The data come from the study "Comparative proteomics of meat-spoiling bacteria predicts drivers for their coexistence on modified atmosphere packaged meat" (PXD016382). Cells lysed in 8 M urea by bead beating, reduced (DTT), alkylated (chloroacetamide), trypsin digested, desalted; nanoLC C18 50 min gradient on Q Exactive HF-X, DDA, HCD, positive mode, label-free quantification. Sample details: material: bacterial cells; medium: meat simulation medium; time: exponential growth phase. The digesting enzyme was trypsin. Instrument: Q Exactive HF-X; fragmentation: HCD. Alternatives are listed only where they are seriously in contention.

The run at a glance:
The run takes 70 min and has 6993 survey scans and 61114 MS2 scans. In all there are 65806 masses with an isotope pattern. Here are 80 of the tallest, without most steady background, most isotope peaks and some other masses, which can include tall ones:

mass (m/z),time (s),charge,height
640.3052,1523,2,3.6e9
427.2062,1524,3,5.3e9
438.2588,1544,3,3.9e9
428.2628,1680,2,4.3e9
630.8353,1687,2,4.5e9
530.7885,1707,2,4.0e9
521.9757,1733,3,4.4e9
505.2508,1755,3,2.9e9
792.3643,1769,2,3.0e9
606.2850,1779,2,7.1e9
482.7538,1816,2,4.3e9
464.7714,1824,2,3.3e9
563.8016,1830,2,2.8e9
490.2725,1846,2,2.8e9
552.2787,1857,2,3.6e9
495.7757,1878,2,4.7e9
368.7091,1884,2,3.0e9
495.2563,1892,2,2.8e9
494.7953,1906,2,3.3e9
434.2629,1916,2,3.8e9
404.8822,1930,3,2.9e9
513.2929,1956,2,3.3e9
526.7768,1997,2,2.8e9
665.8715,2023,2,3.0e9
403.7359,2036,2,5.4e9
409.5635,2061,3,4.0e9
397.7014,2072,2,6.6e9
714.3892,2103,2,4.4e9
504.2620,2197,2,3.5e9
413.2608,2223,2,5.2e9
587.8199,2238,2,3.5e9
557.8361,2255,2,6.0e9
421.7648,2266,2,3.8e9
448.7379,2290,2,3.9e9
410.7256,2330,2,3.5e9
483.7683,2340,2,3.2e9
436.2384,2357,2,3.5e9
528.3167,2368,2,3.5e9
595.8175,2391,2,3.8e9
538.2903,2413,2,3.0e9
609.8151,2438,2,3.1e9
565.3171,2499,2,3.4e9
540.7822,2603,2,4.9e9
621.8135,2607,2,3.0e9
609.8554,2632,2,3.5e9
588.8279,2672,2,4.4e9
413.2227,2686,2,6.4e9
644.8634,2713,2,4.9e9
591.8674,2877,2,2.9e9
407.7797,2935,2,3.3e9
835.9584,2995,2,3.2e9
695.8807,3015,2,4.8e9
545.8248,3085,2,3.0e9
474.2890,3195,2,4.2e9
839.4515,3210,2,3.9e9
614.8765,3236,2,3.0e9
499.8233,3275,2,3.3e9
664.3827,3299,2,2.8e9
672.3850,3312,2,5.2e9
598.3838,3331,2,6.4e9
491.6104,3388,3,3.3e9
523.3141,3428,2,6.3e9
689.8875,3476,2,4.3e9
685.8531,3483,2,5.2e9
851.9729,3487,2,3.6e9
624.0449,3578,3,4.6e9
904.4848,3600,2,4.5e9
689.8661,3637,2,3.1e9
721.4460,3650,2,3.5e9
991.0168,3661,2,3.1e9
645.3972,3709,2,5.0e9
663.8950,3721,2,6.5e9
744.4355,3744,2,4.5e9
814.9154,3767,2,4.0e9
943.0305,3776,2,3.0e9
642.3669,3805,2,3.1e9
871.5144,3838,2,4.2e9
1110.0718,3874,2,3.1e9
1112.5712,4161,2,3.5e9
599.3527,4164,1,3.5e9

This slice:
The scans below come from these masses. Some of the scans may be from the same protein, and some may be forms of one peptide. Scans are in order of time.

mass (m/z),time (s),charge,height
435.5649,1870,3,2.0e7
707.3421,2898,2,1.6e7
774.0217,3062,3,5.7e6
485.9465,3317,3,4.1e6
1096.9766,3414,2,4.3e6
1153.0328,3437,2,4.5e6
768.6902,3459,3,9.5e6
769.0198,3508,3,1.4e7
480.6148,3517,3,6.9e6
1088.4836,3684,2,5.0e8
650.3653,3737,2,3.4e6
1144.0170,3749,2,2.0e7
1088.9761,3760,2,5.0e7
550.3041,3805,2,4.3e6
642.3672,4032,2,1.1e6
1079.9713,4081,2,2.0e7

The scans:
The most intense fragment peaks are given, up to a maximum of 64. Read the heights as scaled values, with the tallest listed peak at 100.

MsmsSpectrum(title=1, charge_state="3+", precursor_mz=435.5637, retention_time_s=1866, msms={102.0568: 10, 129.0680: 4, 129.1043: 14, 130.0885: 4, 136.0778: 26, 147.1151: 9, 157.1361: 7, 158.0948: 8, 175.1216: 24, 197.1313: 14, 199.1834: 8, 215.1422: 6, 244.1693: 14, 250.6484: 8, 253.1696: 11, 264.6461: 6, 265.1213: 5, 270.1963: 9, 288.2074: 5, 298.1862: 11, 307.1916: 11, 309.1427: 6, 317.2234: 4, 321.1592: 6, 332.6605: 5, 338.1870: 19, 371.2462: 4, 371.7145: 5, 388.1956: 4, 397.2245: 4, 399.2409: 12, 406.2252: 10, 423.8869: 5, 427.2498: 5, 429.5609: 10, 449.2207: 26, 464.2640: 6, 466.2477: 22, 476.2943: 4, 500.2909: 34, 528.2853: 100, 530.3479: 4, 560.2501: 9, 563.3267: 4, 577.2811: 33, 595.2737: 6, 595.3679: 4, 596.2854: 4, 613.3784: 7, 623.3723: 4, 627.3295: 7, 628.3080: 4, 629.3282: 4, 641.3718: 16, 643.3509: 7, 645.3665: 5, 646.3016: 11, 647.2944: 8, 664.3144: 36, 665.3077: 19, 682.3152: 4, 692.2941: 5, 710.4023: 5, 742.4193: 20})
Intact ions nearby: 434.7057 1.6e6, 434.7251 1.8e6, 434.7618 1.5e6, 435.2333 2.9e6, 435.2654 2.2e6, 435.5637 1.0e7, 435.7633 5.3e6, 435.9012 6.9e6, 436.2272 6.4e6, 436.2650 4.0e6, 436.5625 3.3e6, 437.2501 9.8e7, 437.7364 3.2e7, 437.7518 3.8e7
Best match: LREEISE(-18.01)QYR [75%]; alternatively LREEIS(-18.01)EQYR [10%]
Source protein: Formate acetyltransferase (pflB, A0A2R8A076)
Explained peaks under the best match:
102.0568: immonium E
136.0778: immonium Y
158.0948: y_1-17
175.1216: y_1
253.1696: b_2-17
264.6461: b_4^2
270.1963: b_2
321.1592: y_2-17
332.6605: y_5^2
338.1870: y_2
371.2462: a_3
399.2409: b_3
429.5609: precursor-18^3
449.2207: y_3-17
466.2477: y_3
500.2909: a_4
528.2853: b_4
560.2501: y_4-17
577.2811: y_4
613.3784: a_5
641.3718: b_5
646.3016: y_5-18
664.3144: y_5

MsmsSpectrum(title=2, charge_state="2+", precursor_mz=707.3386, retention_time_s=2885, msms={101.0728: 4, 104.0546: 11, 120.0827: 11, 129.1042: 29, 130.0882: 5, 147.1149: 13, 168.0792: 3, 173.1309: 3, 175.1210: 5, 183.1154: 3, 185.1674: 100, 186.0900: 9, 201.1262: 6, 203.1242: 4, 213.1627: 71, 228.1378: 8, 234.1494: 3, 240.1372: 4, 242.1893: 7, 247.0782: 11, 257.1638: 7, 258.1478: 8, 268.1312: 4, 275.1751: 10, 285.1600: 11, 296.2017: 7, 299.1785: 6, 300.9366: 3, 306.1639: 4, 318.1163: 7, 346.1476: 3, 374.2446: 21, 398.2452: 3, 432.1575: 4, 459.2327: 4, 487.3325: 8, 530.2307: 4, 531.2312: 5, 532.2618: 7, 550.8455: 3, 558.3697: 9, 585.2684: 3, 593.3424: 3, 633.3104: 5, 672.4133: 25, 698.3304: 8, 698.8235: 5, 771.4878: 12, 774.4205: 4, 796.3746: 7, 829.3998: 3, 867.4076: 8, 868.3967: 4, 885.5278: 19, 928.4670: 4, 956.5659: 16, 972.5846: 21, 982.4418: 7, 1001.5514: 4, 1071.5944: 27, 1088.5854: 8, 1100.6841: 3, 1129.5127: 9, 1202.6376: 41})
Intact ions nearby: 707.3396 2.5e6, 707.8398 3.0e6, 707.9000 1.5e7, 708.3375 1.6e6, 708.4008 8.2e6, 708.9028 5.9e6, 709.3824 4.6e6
Best match: QGVFDAYTPEMR [99%]
Source protein: Formate acetyltransferase (pflB, A0A2R8A076)
Explained peaks:
101.0728: a_1
104.0546: immonium M
120.0827: immonium F
168.0792: b_2-18
175.1210: y_1
186.0900: b_2
257.1638: a_3
268.1312: b_3-17
285.1600: b_3
306.1639: y_2
530.2307: b_5-17
532.2618: y_4
633.3104: y_5
698.3304: precursor-18^2
698.8235: precursor-17^2
796.3746: y_6
867.4076: y_7
982.4418: y_8
1129.5127: y_9

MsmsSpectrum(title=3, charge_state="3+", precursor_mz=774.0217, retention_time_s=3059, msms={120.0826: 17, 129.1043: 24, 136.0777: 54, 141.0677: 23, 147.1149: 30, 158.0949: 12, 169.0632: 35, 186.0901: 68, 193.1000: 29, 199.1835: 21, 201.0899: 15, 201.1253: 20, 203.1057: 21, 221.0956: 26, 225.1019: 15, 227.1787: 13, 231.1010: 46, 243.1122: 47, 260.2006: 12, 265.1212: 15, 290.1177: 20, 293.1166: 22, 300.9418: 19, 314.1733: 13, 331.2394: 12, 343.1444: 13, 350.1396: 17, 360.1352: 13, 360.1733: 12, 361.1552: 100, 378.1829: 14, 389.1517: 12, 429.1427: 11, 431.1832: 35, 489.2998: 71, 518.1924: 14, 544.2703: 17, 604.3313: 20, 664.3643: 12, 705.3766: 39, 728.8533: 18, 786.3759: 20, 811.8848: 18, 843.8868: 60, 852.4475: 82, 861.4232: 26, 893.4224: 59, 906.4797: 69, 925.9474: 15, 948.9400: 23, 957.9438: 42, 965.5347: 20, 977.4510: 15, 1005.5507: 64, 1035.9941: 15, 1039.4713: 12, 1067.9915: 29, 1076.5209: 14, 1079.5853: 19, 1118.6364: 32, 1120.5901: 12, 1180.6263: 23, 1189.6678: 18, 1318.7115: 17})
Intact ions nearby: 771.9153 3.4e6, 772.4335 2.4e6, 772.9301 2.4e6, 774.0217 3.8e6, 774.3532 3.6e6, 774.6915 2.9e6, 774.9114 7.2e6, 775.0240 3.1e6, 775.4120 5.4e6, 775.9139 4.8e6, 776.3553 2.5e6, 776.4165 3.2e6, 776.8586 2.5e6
Best match: ANGYEVDDEM(+15.99)TNIFTDWRK [99%]
Source protein: Formate acetyltransferase (pflB, A0A2R8A076)
Explained peaks:
120.0826: immonium F
129.1043: y_1-18
136.0777: immonium Y
147.1149: y_1
158.0949: a_2
169.0632: b_2-17
186.0901: b_2
193.1000: internal-GY-28
221.0956: internal-GY
225.1019: b_3-18
243.1122: b_3
265.1212: internal-YE-28
293.1166: internal-YE
350.1396: internal-GYE
389.1517: b_4-17
489.2998: y_3
518.1924: b_5-17
604.3313: y_4
705.3766: y_5
728.8533: y_11^2
786.3759: y_12^2
811.8848: y_13-64^2
843.8868: y_13^2
852.4475: y_6
861.4232: y_14-64^2
893.4224: y_14^2
925.9474: y_15-64^2
948.9400: y_15-18^2
957.9438: y_15^2
965.5347: y_7
1035.9941: y_17-64^2
1039.4713: y_16^2
1067.9915: y_17^2
1079.5853: y_8
1180.6263: y_9
Likely interfering peptide: TEEALVNQDAFALK, 2+, precursor 774.91. Ions: b_2 231.1010, y_2 260.2006, y_3 331.2394, b_4 431.1832, b_5 544.2703, y_8 906.4797, y_9 1005.5507, y_10 1118.6364, y_11 1189.6678, y_12 1318.7115

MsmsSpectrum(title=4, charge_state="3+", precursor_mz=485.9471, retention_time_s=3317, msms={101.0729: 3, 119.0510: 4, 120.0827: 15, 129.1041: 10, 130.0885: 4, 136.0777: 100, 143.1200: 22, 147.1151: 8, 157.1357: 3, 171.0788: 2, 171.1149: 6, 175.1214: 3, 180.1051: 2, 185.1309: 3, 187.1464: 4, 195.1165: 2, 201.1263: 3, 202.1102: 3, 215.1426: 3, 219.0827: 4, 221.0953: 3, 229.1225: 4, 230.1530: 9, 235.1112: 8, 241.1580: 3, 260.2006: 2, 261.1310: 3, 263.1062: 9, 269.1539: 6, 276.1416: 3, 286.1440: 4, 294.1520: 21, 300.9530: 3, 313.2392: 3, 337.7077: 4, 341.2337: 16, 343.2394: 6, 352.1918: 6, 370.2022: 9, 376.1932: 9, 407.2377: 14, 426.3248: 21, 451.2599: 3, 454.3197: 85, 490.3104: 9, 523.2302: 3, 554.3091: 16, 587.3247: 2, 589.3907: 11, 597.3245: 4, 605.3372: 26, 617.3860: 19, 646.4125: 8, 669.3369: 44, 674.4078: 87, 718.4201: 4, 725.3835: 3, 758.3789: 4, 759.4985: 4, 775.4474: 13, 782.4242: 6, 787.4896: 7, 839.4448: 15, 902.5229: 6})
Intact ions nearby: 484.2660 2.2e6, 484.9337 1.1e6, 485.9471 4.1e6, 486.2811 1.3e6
Best match: RIALYGIDFLM(+15.99)K [99%]
Source protein: Formate acetyltransferase (pflB, A0A2R8A076)
Explained peaks:
120.0827: immonium F
129.1041: y_1-18
130.0885: y_1-17
136.0777: immonium Y
143.1200: internal-GI-28
147.1151: y_1
157.1357: internal-IA-28
171.1149: internal-GI
185.1309: internal-IA
201.1263: internal-ID-28
221.0953: internal-YG
229.1225: internal-ID
230.1530: y_2-64
235.1112: internal-DF-28
261.1310: internal-LM(+15.99)
263.1062: internal-DF
276.1416: y_2-18
286.1440: internal-GID
294.1520: y_2
313.2392: a_3
337.7077: b_6^2
341.2337: b_3
343.2394: y_3-64
376.1932: internal-IDF
407.2377: y_3
426.3248: a_4
454.3197: b_4
490.3104: y_4-64
523.2302: internal-DFLM(+15.99)
554.3091: y_4
589.3907: a_5
605.3372: y_5-64
617.3860: b_5
646.4125: a_6
669.3369: y_5
674.4078: b_6
718.4201: y_6-64
759.4985: a_7
775.4474: y_7-64
782.4242: y_6
787.4896: b_7
839.4448: y_7
902.5229: b_8

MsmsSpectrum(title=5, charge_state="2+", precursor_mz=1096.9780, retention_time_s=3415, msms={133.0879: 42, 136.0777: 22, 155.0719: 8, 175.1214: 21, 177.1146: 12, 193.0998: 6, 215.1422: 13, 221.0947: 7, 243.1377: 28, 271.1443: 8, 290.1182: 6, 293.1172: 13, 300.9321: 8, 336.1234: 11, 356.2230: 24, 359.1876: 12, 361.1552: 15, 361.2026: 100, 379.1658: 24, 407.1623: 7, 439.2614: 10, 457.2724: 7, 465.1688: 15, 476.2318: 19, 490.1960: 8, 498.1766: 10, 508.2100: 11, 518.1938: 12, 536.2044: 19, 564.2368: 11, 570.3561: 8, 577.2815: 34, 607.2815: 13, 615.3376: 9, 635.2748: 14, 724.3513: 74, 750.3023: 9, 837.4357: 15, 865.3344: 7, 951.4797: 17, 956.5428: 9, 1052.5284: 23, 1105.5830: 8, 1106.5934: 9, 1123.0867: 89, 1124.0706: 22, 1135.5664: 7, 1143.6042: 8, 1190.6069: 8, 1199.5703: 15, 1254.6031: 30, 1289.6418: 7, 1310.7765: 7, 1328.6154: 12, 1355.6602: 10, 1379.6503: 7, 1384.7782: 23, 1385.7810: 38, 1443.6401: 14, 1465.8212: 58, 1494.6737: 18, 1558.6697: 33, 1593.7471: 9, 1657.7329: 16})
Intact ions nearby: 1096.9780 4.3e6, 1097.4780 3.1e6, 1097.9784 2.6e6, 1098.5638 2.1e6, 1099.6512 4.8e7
Best match: AN(+0.98)GYEVDDEM(+15.99)TNIFTDWR [95%]
Source protein: Formate acetyltransferase (pflB, A0A2R8A076)
Explained peaks:
136.0777: immonium Y
175.1214: y_1
193.0998: internal-GY-28
221.0947: internal-GY
293.1172: internal-YE
336.1234: internal-N(+0.98)GY
361.2026: y_2
379.1658: a_4
407.1623: b_4
465.1688: internal-N(+0.98)GYE
476.2318: y_3
508.2100: a_5
518.1938: b_5-18
536.2044: b_5
577.2815: y_4
607.2815: a_6
635.2748: b_6
724.3513: y_5
750.3023: b_7
837.4357: y_6
865.3344: b_8
951.4797: y_7
1052.5284: y_8
1135.5664: y_9-64
1199.5703: y_9
1328.6154: y_10
1379.6503: y_11-64
1443.6401: y_11
1494.6737: y_12-64
1558.6697: y_12
1593.7471: y_13-64
1657.7329: y_13

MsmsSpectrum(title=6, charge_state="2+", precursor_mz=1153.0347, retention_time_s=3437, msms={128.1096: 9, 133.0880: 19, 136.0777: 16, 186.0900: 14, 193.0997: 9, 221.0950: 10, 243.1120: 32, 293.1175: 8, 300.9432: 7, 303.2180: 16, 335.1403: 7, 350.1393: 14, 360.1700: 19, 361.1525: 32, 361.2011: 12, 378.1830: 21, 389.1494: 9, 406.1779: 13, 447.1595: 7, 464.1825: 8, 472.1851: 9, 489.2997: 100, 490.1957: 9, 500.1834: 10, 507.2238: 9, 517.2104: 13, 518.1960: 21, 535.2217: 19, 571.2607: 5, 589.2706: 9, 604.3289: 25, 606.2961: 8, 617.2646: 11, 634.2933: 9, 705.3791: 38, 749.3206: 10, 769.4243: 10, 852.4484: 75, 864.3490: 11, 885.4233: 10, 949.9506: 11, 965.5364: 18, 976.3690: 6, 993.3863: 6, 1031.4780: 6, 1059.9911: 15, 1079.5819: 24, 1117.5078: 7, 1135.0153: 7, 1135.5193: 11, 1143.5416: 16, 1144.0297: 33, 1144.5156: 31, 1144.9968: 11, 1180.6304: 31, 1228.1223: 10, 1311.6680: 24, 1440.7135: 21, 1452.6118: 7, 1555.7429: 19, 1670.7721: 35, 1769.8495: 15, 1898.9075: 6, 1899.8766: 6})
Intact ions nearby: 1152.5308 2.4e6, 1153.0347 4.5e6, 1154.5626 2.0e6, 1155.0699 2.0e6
Best match: ANGYEVDDEMTNIFTDWRK as its M+1 isotope [99%]
Source protein: Formate acetyltransferase (pflB, A0A2R8A076)
Explained peaks:
136.0777: immonium Y
186.0900: b_2
193.0997: internal-GY-28
221.0950: internal-GY
243.1120: b_3
293.1175: internal-YE
303.2180: y_2
335.1403: internal-NGY
350.1393: internal-GYE
378.1830: a_4
389.1494: b_4-17
406.1779: b_4
464.1825: internal-NGYE
489.2997: y_3
507.2238: a_5
517.2104: b_5-18
518.1960: b_5-17
535.2217: b_5
604.3289: y_4
606.2961: a_6
617.2646: b_6-17
634.2933: b_6
705.3791: y_5
749.3206: b_7
852.4484: y_6
864.3490: b_8
885.4233: y_14^2
949.9506: y_15^2
965.5364: y_7
976.3690: b_9-17
993.3863: b_9
1031.4780: y_16^2
1059.9911: y_17^2
1079.5819: y_8
1180.6304: y_9
1311.6680: y_10
1440.7135: y_11
1452.6118: b_13
1555.7429: y_12
1670.7721: y_13
1769.8495: y_14

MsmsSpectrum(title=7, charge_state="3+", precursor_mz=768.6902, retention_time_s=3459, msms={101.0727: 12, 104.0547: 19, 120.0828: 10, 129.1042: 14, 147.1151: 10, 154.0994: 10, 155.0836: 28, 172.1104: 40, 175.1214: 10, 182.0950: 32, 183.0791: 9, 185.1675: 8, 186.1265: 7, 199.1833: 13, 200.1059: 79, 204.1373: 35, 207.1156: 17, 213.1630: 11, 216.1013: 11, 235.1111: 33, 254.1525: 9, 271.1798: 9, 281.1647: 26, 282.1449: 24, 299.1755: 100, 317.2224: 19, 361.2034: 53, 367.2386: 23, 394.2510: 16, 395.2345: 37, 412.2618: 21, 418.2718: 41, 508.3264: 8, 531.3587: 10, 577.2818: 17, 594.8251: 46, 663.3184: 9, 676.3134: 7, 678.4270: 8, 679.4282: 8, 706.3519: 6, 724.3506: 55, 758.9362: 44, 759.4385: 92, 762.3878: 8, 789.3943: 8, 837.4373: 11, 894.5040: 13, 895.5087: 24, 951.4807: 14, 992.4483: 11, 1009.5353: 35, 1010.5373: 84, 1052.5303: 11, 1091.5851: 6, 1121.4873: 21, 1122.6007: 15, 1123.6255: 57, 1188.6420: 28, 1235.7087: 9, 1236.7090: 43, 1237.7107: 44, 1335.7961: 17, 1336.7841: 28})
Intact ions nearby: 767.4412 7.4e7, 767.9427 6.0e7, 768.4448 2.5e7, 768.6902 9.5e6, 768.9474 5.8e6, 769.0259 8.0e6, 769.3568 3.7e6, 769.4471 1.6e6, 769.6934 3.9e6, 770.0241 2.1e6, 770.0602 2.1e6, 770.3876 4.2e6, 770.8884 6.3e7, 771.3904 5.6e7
Against scan 5, this peptide measures about 111.11 Da heavier. Shared peaks include that scan's y_1, y_2, y_4, y_5, y_6, y_7 and y_8.
Best match: KANGYEVDDEMTNIFTDWR [99%]
Source protein: Formate acetyltransferase (pflB, A0A2R8A076)
Explained peaks:
104.0547: immonium M
120.0828: immonium F
175.1214: y_1
361.2034: y_2
577.2818: y_4
663.3184: b_6
724.3506: y_5
762.3878: b_7
837.4373: y_6
951.4807: y_7
992.4483: b_9
1052.5303: y_8
1121.4873: b_10

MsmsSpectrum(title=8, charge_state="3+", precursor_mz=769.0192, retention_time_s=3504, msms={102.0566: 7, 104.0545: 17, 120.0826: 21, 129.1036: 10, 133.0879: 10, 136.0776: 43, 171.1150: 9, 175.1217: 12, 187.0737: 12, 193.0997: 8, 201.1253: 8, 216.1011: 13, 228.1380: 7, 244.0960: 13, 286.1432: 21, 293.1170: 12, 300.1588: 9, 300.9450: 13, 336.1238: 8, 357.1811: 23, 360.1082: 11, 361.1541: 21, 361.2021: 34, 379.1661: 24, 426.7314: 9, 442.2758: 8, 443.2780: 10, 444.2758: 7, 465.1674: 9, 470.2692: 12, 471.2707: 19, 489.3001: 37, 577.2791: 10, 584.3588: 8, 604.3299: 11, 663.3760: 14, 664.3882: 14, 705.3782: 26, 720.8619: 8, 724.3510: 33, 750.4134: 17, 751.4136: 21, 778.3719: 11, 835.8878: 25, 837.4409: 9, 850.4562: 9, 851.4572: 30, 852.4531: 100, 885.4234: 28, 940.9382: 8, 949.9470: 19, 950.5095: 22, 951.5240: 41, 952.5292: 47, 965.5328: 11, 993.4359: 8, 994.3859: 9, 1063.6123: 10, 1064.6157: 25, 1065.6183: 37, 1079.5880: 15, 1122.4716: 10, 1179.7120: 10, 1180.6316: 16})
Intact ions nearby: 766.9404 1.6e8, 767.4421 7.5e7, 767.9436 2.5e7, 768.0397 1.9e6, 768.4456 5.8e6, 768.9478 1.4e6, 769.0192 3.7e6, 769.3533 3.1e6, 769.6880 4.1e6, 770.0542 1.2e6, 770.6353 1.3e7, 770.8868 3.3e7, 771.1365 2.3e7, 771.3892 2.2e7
Against scan 3, this peptide measures about 15.01 Da lighter. Recurring here: scan 3's y_3, y_4, y_5, y_6, y_7, y_8 and y_9.
Best match: AN(+0.98)GYEVDDEMTNIFTDWRK [98%]
Source protein: Formate acetyltransferase (pflB, A0A2R8A076)
Explained peaks:
102.0566: immonium E
104.0545: immonium M
120.0826: immonium F
129.1036: y_1-18
136.0776: immonium Y
187.0737: b_2
216.1011: a_3
244.0960: b_3
336.1238: internal-N(+0.98)GY
360.1082: internal-DDE
426.7314: y_6^2
465.1674: internal-N(+0.98)GYE
489.3001: y_3
604.3299: y_4
705.3782: y_5
720.8619: y_11^2
778.3719: y_12^2
835.8878: y_13^2
852.4531: y_6
885.4234: y_14^2
940.9382: y_15-18^2
949.9470: y_15^2
965.5328: y_7
994.3859: b_9
1079.5880: y_8
1180.6316: y_9

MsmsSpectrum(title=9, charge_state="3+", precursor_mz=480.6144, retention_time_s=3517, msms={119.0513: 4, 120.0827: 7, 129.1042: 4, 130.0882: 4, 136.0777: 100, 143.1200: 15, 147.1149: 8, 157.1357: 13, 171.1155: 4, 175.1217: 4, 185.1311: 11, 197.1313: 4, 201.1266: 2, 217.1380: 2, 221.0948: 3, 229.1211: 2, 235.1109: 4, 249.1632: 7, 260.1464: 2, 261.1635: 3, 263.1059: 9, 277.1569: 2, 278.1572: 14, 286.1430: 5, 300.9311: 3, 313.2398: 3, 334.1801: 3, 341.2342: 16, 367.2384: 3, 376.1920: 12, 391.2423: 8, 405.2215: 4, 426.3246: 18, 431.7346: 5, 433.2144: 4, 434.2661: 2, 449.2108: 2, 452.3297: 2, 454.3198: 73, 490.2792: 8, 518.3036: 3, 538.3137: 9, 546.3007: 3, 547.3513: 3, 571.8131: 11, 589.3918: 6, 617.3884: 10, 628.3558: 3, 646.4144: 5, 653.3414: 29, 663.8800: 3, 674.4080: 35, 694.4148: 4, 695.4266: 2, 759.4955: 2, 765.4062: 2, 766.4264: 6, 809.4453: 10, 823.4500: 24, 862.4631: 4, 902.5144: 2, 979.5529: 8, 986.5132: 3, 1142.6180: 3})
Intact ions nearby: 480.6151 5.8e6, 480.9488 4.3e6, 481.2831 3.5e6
Compared with scan 4, the neutral mass is about 16.00 Da lighter. Recurring here: scan 4's b_3, b_4, b_5, b_6, b_8 and y_1. Moved by the same mass: that scan's y_2 to 278.1572, y_3 to 391.2423, y_4 to 538.3137, y_5 to 653.3414, y_6 to 766.4264.
Best match: RIALYGIDFLMK [99%]
Source protein: Formate acetyltransferase (pflB, A0A2R8A076)
Explained peaks:
120.0827: immonium F
129.1042: y_1-18
130.0882: y_1-17
136.0777: immonium Y
143.1200: internal-GI-28
147.1149: y_1
157.1357: internal-IA-28
171.1155: internal-GI
185.1311: internal-IA
201.1266: internal-ID-28
221.0948: internal-YG
229.1211: internal-ID
235.1109: internal-DF-28
249.1632: internal-LY-28
260.1464: y_2-18
261.1635: internal-FL
263.1059: internal-DF
277.1569: internal-LY
278.1572: y_2
286.1430: internal-GID
313.2398: a_3
334.1801: internal-LYG
341.2342: b_3
376.1920: internal-IDF
391.2423: y_3
405.2215: internal-ALYG
426.3246: a_4
433.2144: internal-GIDF
449.2108: internal-YGID
454.3198: b_4
538.3137: y_4
589.3918: a_5
617.3884: b_5
646.4144: a_6
653.3414: y_5
674.4080: b_6
766.4264: y_6
823.4500: y_7
902.5144: b_8
986.5132: y_8

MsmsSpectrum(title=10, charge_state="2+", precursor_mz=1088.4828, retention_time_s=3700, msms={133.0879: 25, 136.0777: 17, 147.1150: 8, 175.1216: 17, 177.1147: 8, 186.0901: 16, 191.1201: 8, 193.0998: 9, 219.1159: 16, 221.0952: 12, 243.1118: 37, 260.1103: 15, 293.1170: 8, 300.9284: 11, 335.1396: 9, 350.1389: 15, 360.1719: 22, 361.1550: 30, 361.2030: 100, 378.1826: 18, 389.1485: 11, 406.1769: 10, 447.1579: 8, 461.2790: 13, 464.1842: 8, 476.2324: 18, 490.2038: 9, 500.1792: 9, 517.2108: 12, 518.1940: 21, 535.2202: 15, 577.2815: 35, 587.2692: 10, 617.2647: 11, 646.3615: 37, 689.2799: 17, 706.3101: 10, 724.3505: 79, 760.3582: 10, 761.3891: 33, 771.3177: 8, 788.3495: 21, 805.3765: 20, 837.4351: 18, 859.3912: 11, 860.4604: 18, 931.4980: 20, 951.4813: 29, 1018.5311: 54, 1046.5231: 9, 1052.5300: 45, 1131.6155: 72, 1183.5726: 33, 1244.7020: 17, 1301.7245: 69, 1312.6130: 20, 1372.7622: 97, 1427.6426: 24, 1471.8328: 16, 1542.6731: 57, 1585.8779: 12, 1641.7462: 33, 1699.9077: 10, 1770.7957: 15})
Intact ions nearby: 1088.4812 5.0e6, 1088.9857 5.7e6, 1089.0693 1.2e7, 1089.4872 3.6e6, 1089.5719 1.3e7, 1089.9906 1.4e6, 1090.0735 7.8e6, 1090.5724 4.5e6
Compared with scan 7, the neutral mass is about 128.10 Da lighter. Shared peaks include that scan's y_1, y_2, y_4, y_5, y_6, y_7 and y_8. Moved by the same mass: that scan's b_6 to 535.2202 (b_5 here).
Best match: ANGYEVDDEMTNIFTDWR [99%]
Source protein: Formate acetyltransferase (pflB, A0A2R8A076)
Explained peaks:
136.0777: immonium Y
175.1216: y_1
186.0901: b_2
193.0998: internal-GY-28
221.0952: internal-GY
243.1118: b_3
293.1170: internal-YE
335.1396: internal-NGY
350.1389: internal-GYE
361.2030: y_2
378.1826: a_4
389.1485: b_4-17
406.1769: b_4
464.1842: internal-NGYE
476.2324: y_3
517.2108: b_5-18
518.1940: b_5-17
535.2202: b_5
577.2815: y_4
617.2647: b_6-17
724.3505: y_5
837.4351: y_6
951.4813: y_7
1052.5300: y_8
1183.5726: y_9
1312.6130: y_10
1427.6426: y_11
1542.6731: y_12
1641.7462: y_13
1770.7957: y_14
Likely interfering peptide: AFMQNNVAGILSAVDGGASNLK, 2+, precursor 1089.07. Ions: y_1 147.1150, b_2 219.1159, y_4 461.2790, y_7 646.3615, b_6 706.3101, y_8 761.3891, b_7 805.3765, y_9 860.4604, y_10 931.4980, y_11 1018.5311, b_10 1046.5231, y_12 1131.6155, y_13 1244.7020, y_14 1301.7245, y_15 1372.7622, y_16 1471.8328, y_17 1585.8779

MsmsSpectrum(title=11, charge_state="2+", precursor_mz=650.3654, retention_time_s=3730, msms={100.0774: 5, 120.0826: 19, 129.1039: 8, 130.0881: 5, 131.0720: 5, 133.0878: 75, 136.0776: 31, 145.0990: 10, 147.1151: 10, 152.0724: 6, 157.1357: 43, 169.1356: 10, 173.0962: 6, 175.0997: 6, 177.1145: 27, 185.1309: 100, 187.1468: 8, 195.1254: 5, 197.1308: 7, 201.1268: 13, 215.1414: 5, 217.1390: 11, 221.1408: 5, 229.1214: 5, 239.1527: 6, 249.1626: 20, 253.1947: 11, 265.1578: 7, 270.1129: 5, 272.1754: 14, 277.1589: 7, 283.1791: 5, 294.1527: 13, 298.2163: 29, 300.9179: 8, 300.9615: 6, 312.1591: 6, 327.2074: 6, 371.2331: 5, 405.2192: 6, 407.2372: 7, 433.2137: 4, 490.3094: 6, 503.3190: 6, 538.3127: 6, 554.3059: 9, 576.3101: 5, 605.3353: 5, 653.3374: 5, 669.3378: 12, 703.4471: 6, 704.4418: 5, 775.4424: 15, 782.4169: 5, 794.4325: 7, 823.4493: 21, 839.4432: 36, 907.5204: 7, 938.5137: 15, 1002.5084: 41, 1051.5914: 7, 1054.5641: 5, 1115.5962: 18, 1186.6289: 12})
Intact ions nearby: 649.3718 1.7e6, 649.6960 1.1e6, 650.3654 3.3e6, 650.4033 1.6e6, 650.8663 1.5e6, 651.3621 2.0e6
Relative to scan 4, the neutral mass is about 156.10 Da lighter. The peaks in common include scan 4's y_1, y_2, y_3, y_4, y_5, y_6 and y_7. Moved by the same mass: scan 4's b_3 to 185.1309 (b_2 here), b_4 to 298.2163 (b_3 here).
Best match: IALYGIDFLM(+15.99)K [99%]
Source protein: Formate acetyltransferase (pflB, A0A2R8A076)
Explained peaks:
120.0826: immonium F
129.1039: y_1-18
130.0881: y_1-17
136.0776: immonium Y
147.1151: y_1
157.1357: a_2
185.1309: b_2
201.1268: internal-ID-28
229.1214: internal-ID
249.1626: internal-LY-28
277.1589: internal-LY
294.1527: y_2
298.2163: b_3
405.2192: internal-ALYG
407.2372: y_3
433.2137: internal-GIDF
490.3094: y_4-64
554.3059: y_4
605.3353: y_5-64
669.3378: y_5
775.4424: y_7-64
782.4169: y_6
839.4432: y_7
938.5137: y_8-64
1002.5084: y_8
1051.5914: y_9-64
1115.5962: y_9
1186.6289: y_10

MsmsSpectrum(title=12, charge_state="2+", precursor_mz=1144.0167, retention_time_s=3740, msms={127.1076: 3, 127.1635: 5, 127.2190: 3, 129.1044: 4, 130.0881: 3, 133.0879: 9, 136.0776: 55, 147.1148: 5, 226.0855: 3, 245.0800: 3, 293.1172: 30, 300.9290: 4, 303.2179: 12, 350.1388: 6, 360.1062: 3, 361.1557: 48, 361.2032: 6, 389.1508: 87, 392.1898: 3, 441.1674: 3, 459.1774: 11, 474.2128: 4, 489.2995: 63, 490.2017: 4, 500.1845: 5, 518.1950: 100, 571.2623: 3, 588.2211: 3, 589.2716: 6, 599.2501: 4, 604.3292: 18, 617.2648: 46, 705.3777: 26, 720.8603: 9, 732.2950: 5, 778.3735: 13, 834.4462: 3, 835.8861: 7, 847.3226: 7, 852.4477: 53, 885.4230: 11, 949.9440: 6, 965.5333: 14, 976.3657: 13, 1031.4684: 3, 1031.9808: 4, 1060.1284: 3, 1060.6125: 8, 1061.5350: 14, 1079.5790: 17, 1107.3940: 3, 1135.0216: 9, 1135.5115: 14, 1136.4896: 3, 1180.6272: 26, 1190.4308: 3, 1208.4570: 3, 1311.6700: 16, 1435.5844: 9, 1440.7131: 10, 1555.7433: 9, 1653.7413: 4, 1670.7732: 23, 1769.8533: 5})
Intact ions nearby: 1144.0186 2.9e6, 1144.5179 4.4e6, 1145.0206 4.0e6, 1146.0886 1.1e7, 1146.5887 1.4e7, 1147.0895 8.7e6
Relative to scan 8, this peptide measures about 18.02 Da lighter. The peaks in common include scan 8's y_7, y_8, y_9, y_11^2, y_12^2, y_13^2, y_14^2 and y_15^2. Moved by the same mass: scan 8's b_3 to 226.0855, b_9 to 976.3657.
Best match: AN(-17.03)GYEVDDEMTNIFTDWRK [70%]
Source protein: Formate acetyltransferase (pflB, A0A2R8A076), if the peptide is right
Explained peaks:
129.1044: y_1-18
130.0881: y_1-17
136.0776: immonium Y
147.1148: y_1
226.0855: b_3
245.0800: internal-DE
293.1172: internal-YE
303.2179: y_2
350.1388: internal-GYE
360.1062: internal-DDE
361.1557: a_4
389.1508: b_4
392.1898: internal-YEV
459.1774: internal-EVDD
489.2995: y_3
490.2017: a_5
500.1845: b_5-18
518.1950: b_5
589.2716: a_6
599.2501: b_6-18
604.3292: y_4
617.2648: b_6
705.3777: y_5
720.8603: y_11^2
732.2950: b_7
778.3735: y_12^2
835.8861: y_13^2
847.3226: b_8
852.4477: y_6
885.4230: y_14^2
949.9440: y_15^2
965.5333: y_7
976.3657: b_9
1079.5790: y_8
1135.0216: precursor-18^2
1135.5115: precursor-17^2
1180.6272: y_9
1208.4570: b_11
1311.6700: y_10
1435.5844: b_13
1440.7131: y_11
1555.7433: y_12
1653.7413: y_13-17
1670.7732: y_13
1769.8533: y_14

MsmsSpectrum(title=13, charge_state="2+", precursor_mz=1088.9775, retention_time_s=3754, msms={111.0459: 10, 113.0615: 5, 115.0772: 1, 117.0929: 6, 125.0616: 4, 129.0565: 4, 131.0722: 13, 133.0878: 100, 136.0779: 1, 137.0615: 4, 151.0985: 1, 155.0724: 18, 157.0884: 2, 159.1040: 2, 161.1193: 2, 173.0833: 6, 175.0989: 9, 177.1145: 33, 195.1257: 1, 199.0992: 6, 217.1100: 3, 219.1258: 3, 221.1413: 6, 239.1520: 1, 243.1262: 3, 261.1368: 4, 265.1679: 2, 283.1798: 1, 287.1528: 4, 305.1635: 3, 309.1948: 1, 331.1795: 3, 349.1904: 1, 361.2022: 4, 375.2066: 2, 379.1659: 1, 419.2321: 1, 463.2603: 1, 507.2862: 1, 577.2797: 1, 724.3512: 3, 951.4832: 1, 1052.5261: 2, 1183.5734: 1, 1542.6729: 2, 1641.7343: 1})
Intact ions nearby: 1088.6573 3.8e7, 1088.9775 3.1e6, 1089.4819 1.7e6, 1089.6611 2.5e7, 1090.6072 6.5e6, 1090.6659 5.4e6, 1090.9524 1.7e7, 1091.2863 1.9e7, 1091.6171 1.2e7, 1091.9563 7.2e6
Against scan 10, the neutral mass is about 0.99 Da heavier. The peaks in common include that scan's y_2, y_4, y_5, y_7, y_8, y_9, y_12 and y_13.
Best match: AN(+0.98)GYEVDDEMTNIFTDWR [80%]
Source protein: Formate acetyltransferase (pflB, A0A2R8A076), if the peptide is right
Explained peaks:
136.0779: immonium Y
361.2022: y_2
577.2797: y_4
724.3512: y_5
951.4832: y_7
1052.5261: y_8
1183.5734: y_9
1542.6729: y_12
1641.7343: y_13

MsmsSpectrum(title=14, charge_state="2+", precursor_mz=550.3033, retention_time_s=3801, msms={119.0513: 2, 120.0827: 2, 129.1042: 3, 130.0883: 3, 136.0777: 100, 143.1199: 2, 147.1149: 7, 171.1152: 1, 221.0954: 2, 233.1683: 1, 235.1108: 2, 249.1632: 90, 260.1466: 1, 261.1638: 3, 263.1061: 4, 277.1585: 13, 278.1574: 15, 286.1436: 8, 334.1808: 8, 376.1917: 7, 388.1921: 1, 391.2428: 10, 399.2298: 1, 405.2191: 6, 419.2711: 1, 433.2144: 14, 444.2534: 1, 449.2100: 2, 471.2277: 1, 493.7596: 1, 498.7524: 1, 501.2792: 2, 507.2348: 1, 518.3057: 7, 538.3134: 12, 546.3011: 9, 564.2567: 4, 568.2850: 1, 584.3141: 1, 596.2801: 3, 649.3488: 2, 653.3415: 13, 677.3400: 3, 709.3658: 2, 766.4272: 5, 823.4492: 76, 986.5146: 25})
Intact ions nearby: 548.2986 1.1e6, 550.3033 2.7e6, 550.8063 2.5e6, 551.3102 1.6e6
Compared with scan 9, the neutral mass is about 340.23 Da lighter. Recurring here: that scan's y_1, y_2, y_3, y_4, y_5, y_6, y_7 and y_8. Moved by the same mass: that scan's b_5 to 277.1585 (b_2 here), b_6 to 334.1808 (b_3 here).
Best match: LYGIDFLMK [99%]
Source protein: Formate acetyltransferase (pflB, A0A2R8A076)
Explained peaks:
120.0827: immonium F
129.1042: y_1-18
130.0883: y_1-17
136.0777: immonium Y
143.1199: internal-GI-28
147.1149: y_1
171.1152: internal-GI
221.0954: internal-YG
233.1683: internal-FL-28
235.1108: internal-DF-28
249.1632: a_2
260.1466: y_2-18
261.1638: internal-FL
263.1061: internal-DF
277.1585: b_2
278.1574: y_2
286.1436: internal-GID
334.1808: b_3
376.1917: internal-IDF
391.2428: y_3
433.2144: internal-GIDF
449.2100: internal-YGID
493.7596: y_8^2
507.2348: internal-DFLM
538.3134: y_4
653.3415: y_5
709.3658: b_6
766.4272: y_6
823.4492: y_7
986.5146: y_8

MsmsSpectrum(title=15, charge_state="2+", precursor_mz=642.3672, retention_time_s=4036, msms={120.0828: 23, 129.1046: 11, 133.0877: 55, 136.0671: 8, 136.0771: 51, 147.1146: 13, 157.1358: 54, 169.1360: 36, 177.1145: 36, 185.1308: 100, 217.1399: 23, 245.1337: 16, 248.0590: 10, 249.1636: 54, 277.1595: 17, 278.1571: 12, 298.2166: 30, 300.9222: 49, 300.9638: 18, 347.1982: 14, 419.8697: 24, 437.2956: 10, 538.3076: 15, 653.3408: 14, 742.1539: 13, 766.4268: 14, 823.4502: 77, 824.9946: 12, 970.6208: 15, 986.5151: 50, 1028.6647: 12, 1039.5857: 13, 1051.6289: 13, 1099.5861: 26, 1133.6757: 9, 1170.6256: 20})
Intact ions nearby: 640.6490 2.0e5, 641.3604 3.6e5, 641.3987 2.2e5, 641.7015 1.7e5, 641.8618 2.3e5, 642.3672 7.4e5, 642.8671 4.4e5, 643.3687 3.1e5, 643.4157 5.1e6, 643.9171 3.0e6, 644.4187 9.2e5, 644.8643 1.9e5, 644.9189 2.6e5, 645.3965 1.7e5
Compared with scan 11, this peptide measures about 16.00 Da lighter. Shared peaks include scan 11's b_2, b_3 and y_1. Shifted by that mass: scan 11's y_2 to 278.1571, y_4 to 538.3076, y_5 to 653.3408, y_6 to 766.4268, y_7 to 823.4502.
Best match: IALYGIDFLMK [99%]
Source protein: Formate acetyltransferase (pflB, A0A2R8A076)
Explained peaks:
120.0828: immonium F
129.1046: y_1-18
136.0771: immonium Y
147.1146: y_1
157.1358: a_2
185.1308: b_2
217.1399: internal-LM-28
245.1337: internal-LM
249.1636: internal-LY-28
277.1595: internal-LY
278.1571: y_2
298.2166: b_3
538.3076: y_4
653.3408: y_5
766.4268: y_6
823.4502: y_7
986.5151: y_8

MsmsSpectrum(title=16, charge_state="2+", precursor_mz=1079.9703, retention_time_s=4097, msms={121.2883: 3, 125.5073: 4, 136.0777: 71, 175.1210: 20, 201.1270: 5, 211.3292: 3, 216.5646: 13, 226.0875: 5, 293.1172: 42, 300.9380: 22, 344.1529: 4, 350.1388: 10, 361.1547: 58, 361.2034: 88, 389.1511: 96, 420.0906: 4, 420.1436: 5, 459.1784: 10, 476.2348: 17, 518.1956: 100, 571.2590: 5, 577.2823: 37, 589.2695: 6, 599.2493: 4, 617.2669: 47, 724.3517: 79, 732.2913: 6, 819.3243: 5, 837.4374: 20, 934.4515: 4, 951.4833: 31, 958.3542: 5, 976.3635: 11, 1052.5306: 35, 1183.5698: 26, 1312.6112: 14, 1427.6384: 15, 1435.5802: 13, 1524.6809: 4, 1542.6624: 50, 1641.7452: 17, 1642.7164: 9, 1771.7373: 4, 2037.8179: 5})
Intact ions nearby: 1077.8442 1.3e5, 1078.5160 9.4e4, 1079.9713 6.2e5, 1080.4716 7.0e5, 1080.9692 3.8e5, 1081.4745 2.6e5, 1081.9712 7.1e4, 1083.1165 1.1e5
Against scan 10, the neutral mass is about 17.03 Da lighter. The peaks in common include that scan's y_6, y_7, y_8, y_9, y_10, y_11, y_12 and y_13. Shifted by that mass: that scan's b_3 to 226.0875, b_4 to 389.1511, b_5 to 518.1956.
Best match: AN(-17.03)GYEVDDEMTNIFTDWR [70%]
Source protein: Formate acetyltransferase (pflB, A0A2R8A076), if the peptide is right
Explained peaks:
136.0777: immonium Y
175.1210: y_1
226.0875: b_3
293.1172: internal-YE
344.1529: internal-EVD
350.1388: internal-GYE
361.1547: a_4
361.2034: y_2
389.1511: b_4
459.1784: internal-EVDD
476.2348: y_3
518.1956: b_5
577.2823: y_4
589.2695: a_6
599.2493: b_6-18
617.2669: b_6
724.3517: y_5
732.2913: b_7
837.4374: y_6
934.4515: y_7-17
951.4833: y_7
958.3542: b_9-18
976.3635: b_9
1052.5306: y_8
1183.5698: y_9
1312.6112: y_10
1427.6384: y_11
1435.5802: b_13
1524.6809: y_12-18
1542.6624: y_12
1641.7452: y_13

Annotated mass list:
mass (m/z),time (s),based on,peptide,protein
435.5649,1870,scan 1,LREEISE(-18.01)QYR (site uncertain),pflB
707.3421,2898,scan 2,QGVFDAYTPEMR,pflB
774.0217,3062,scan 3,ANGYEVDDEM(+15.99)TNIFTDWRK,pflB
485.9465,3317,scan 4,RIALYGIDFLM(+15.99)K,pflB
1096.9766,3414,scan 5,AN(+0.98)GYEVDDEM(+15.99)TNIFTDWR,pflB
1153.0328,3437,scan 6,ANGYEVDDEMTNIFTDWRK as its M+1 isotope,pflB
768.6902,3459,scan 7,KANGYEVDDEMTNIFTDWR,pflB
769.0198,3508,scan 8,AN(+0.98)GYEVDDEMTNIFTDWRK,pflB
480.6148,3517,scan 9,RIALYGIDFLMK,pflB
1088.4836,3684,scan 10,ANGYEVDDEMTNIFTDWR,pflB
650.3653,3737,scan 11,IALYGIDFLM(+15.99)K,pflB
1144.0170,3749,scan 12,AN(-17.03)GYEVDDEMTNIFTDWRK (uncertain),"pflB, if the peptide is right"
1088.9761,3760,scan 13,AN(+0.98)GYEVDDEMTNIFTDWR (uncertain),"pflB, if the peptide is right"
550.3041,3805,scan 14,LYGIDFLMK,pflB
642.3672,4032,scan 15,IALYGIDFLMK,pflB
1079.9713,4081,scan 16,AN(-17.03)GYEVDDEMTNIFTDWR (uncertain),"pflB, if the peptide is right"

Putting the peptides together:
- Scans 1, 2, 3, 4, 5, 6, 7, 8, 9, 10, 11, 14 and 15: 8 peptides of Formate acetyltransferase (pflB, A0A2R8A076). These scans cover residues 116-135, 139-150, 176-187 and 208-217 of its 748 residues. Scans 12, 13 and 16 may belong here too.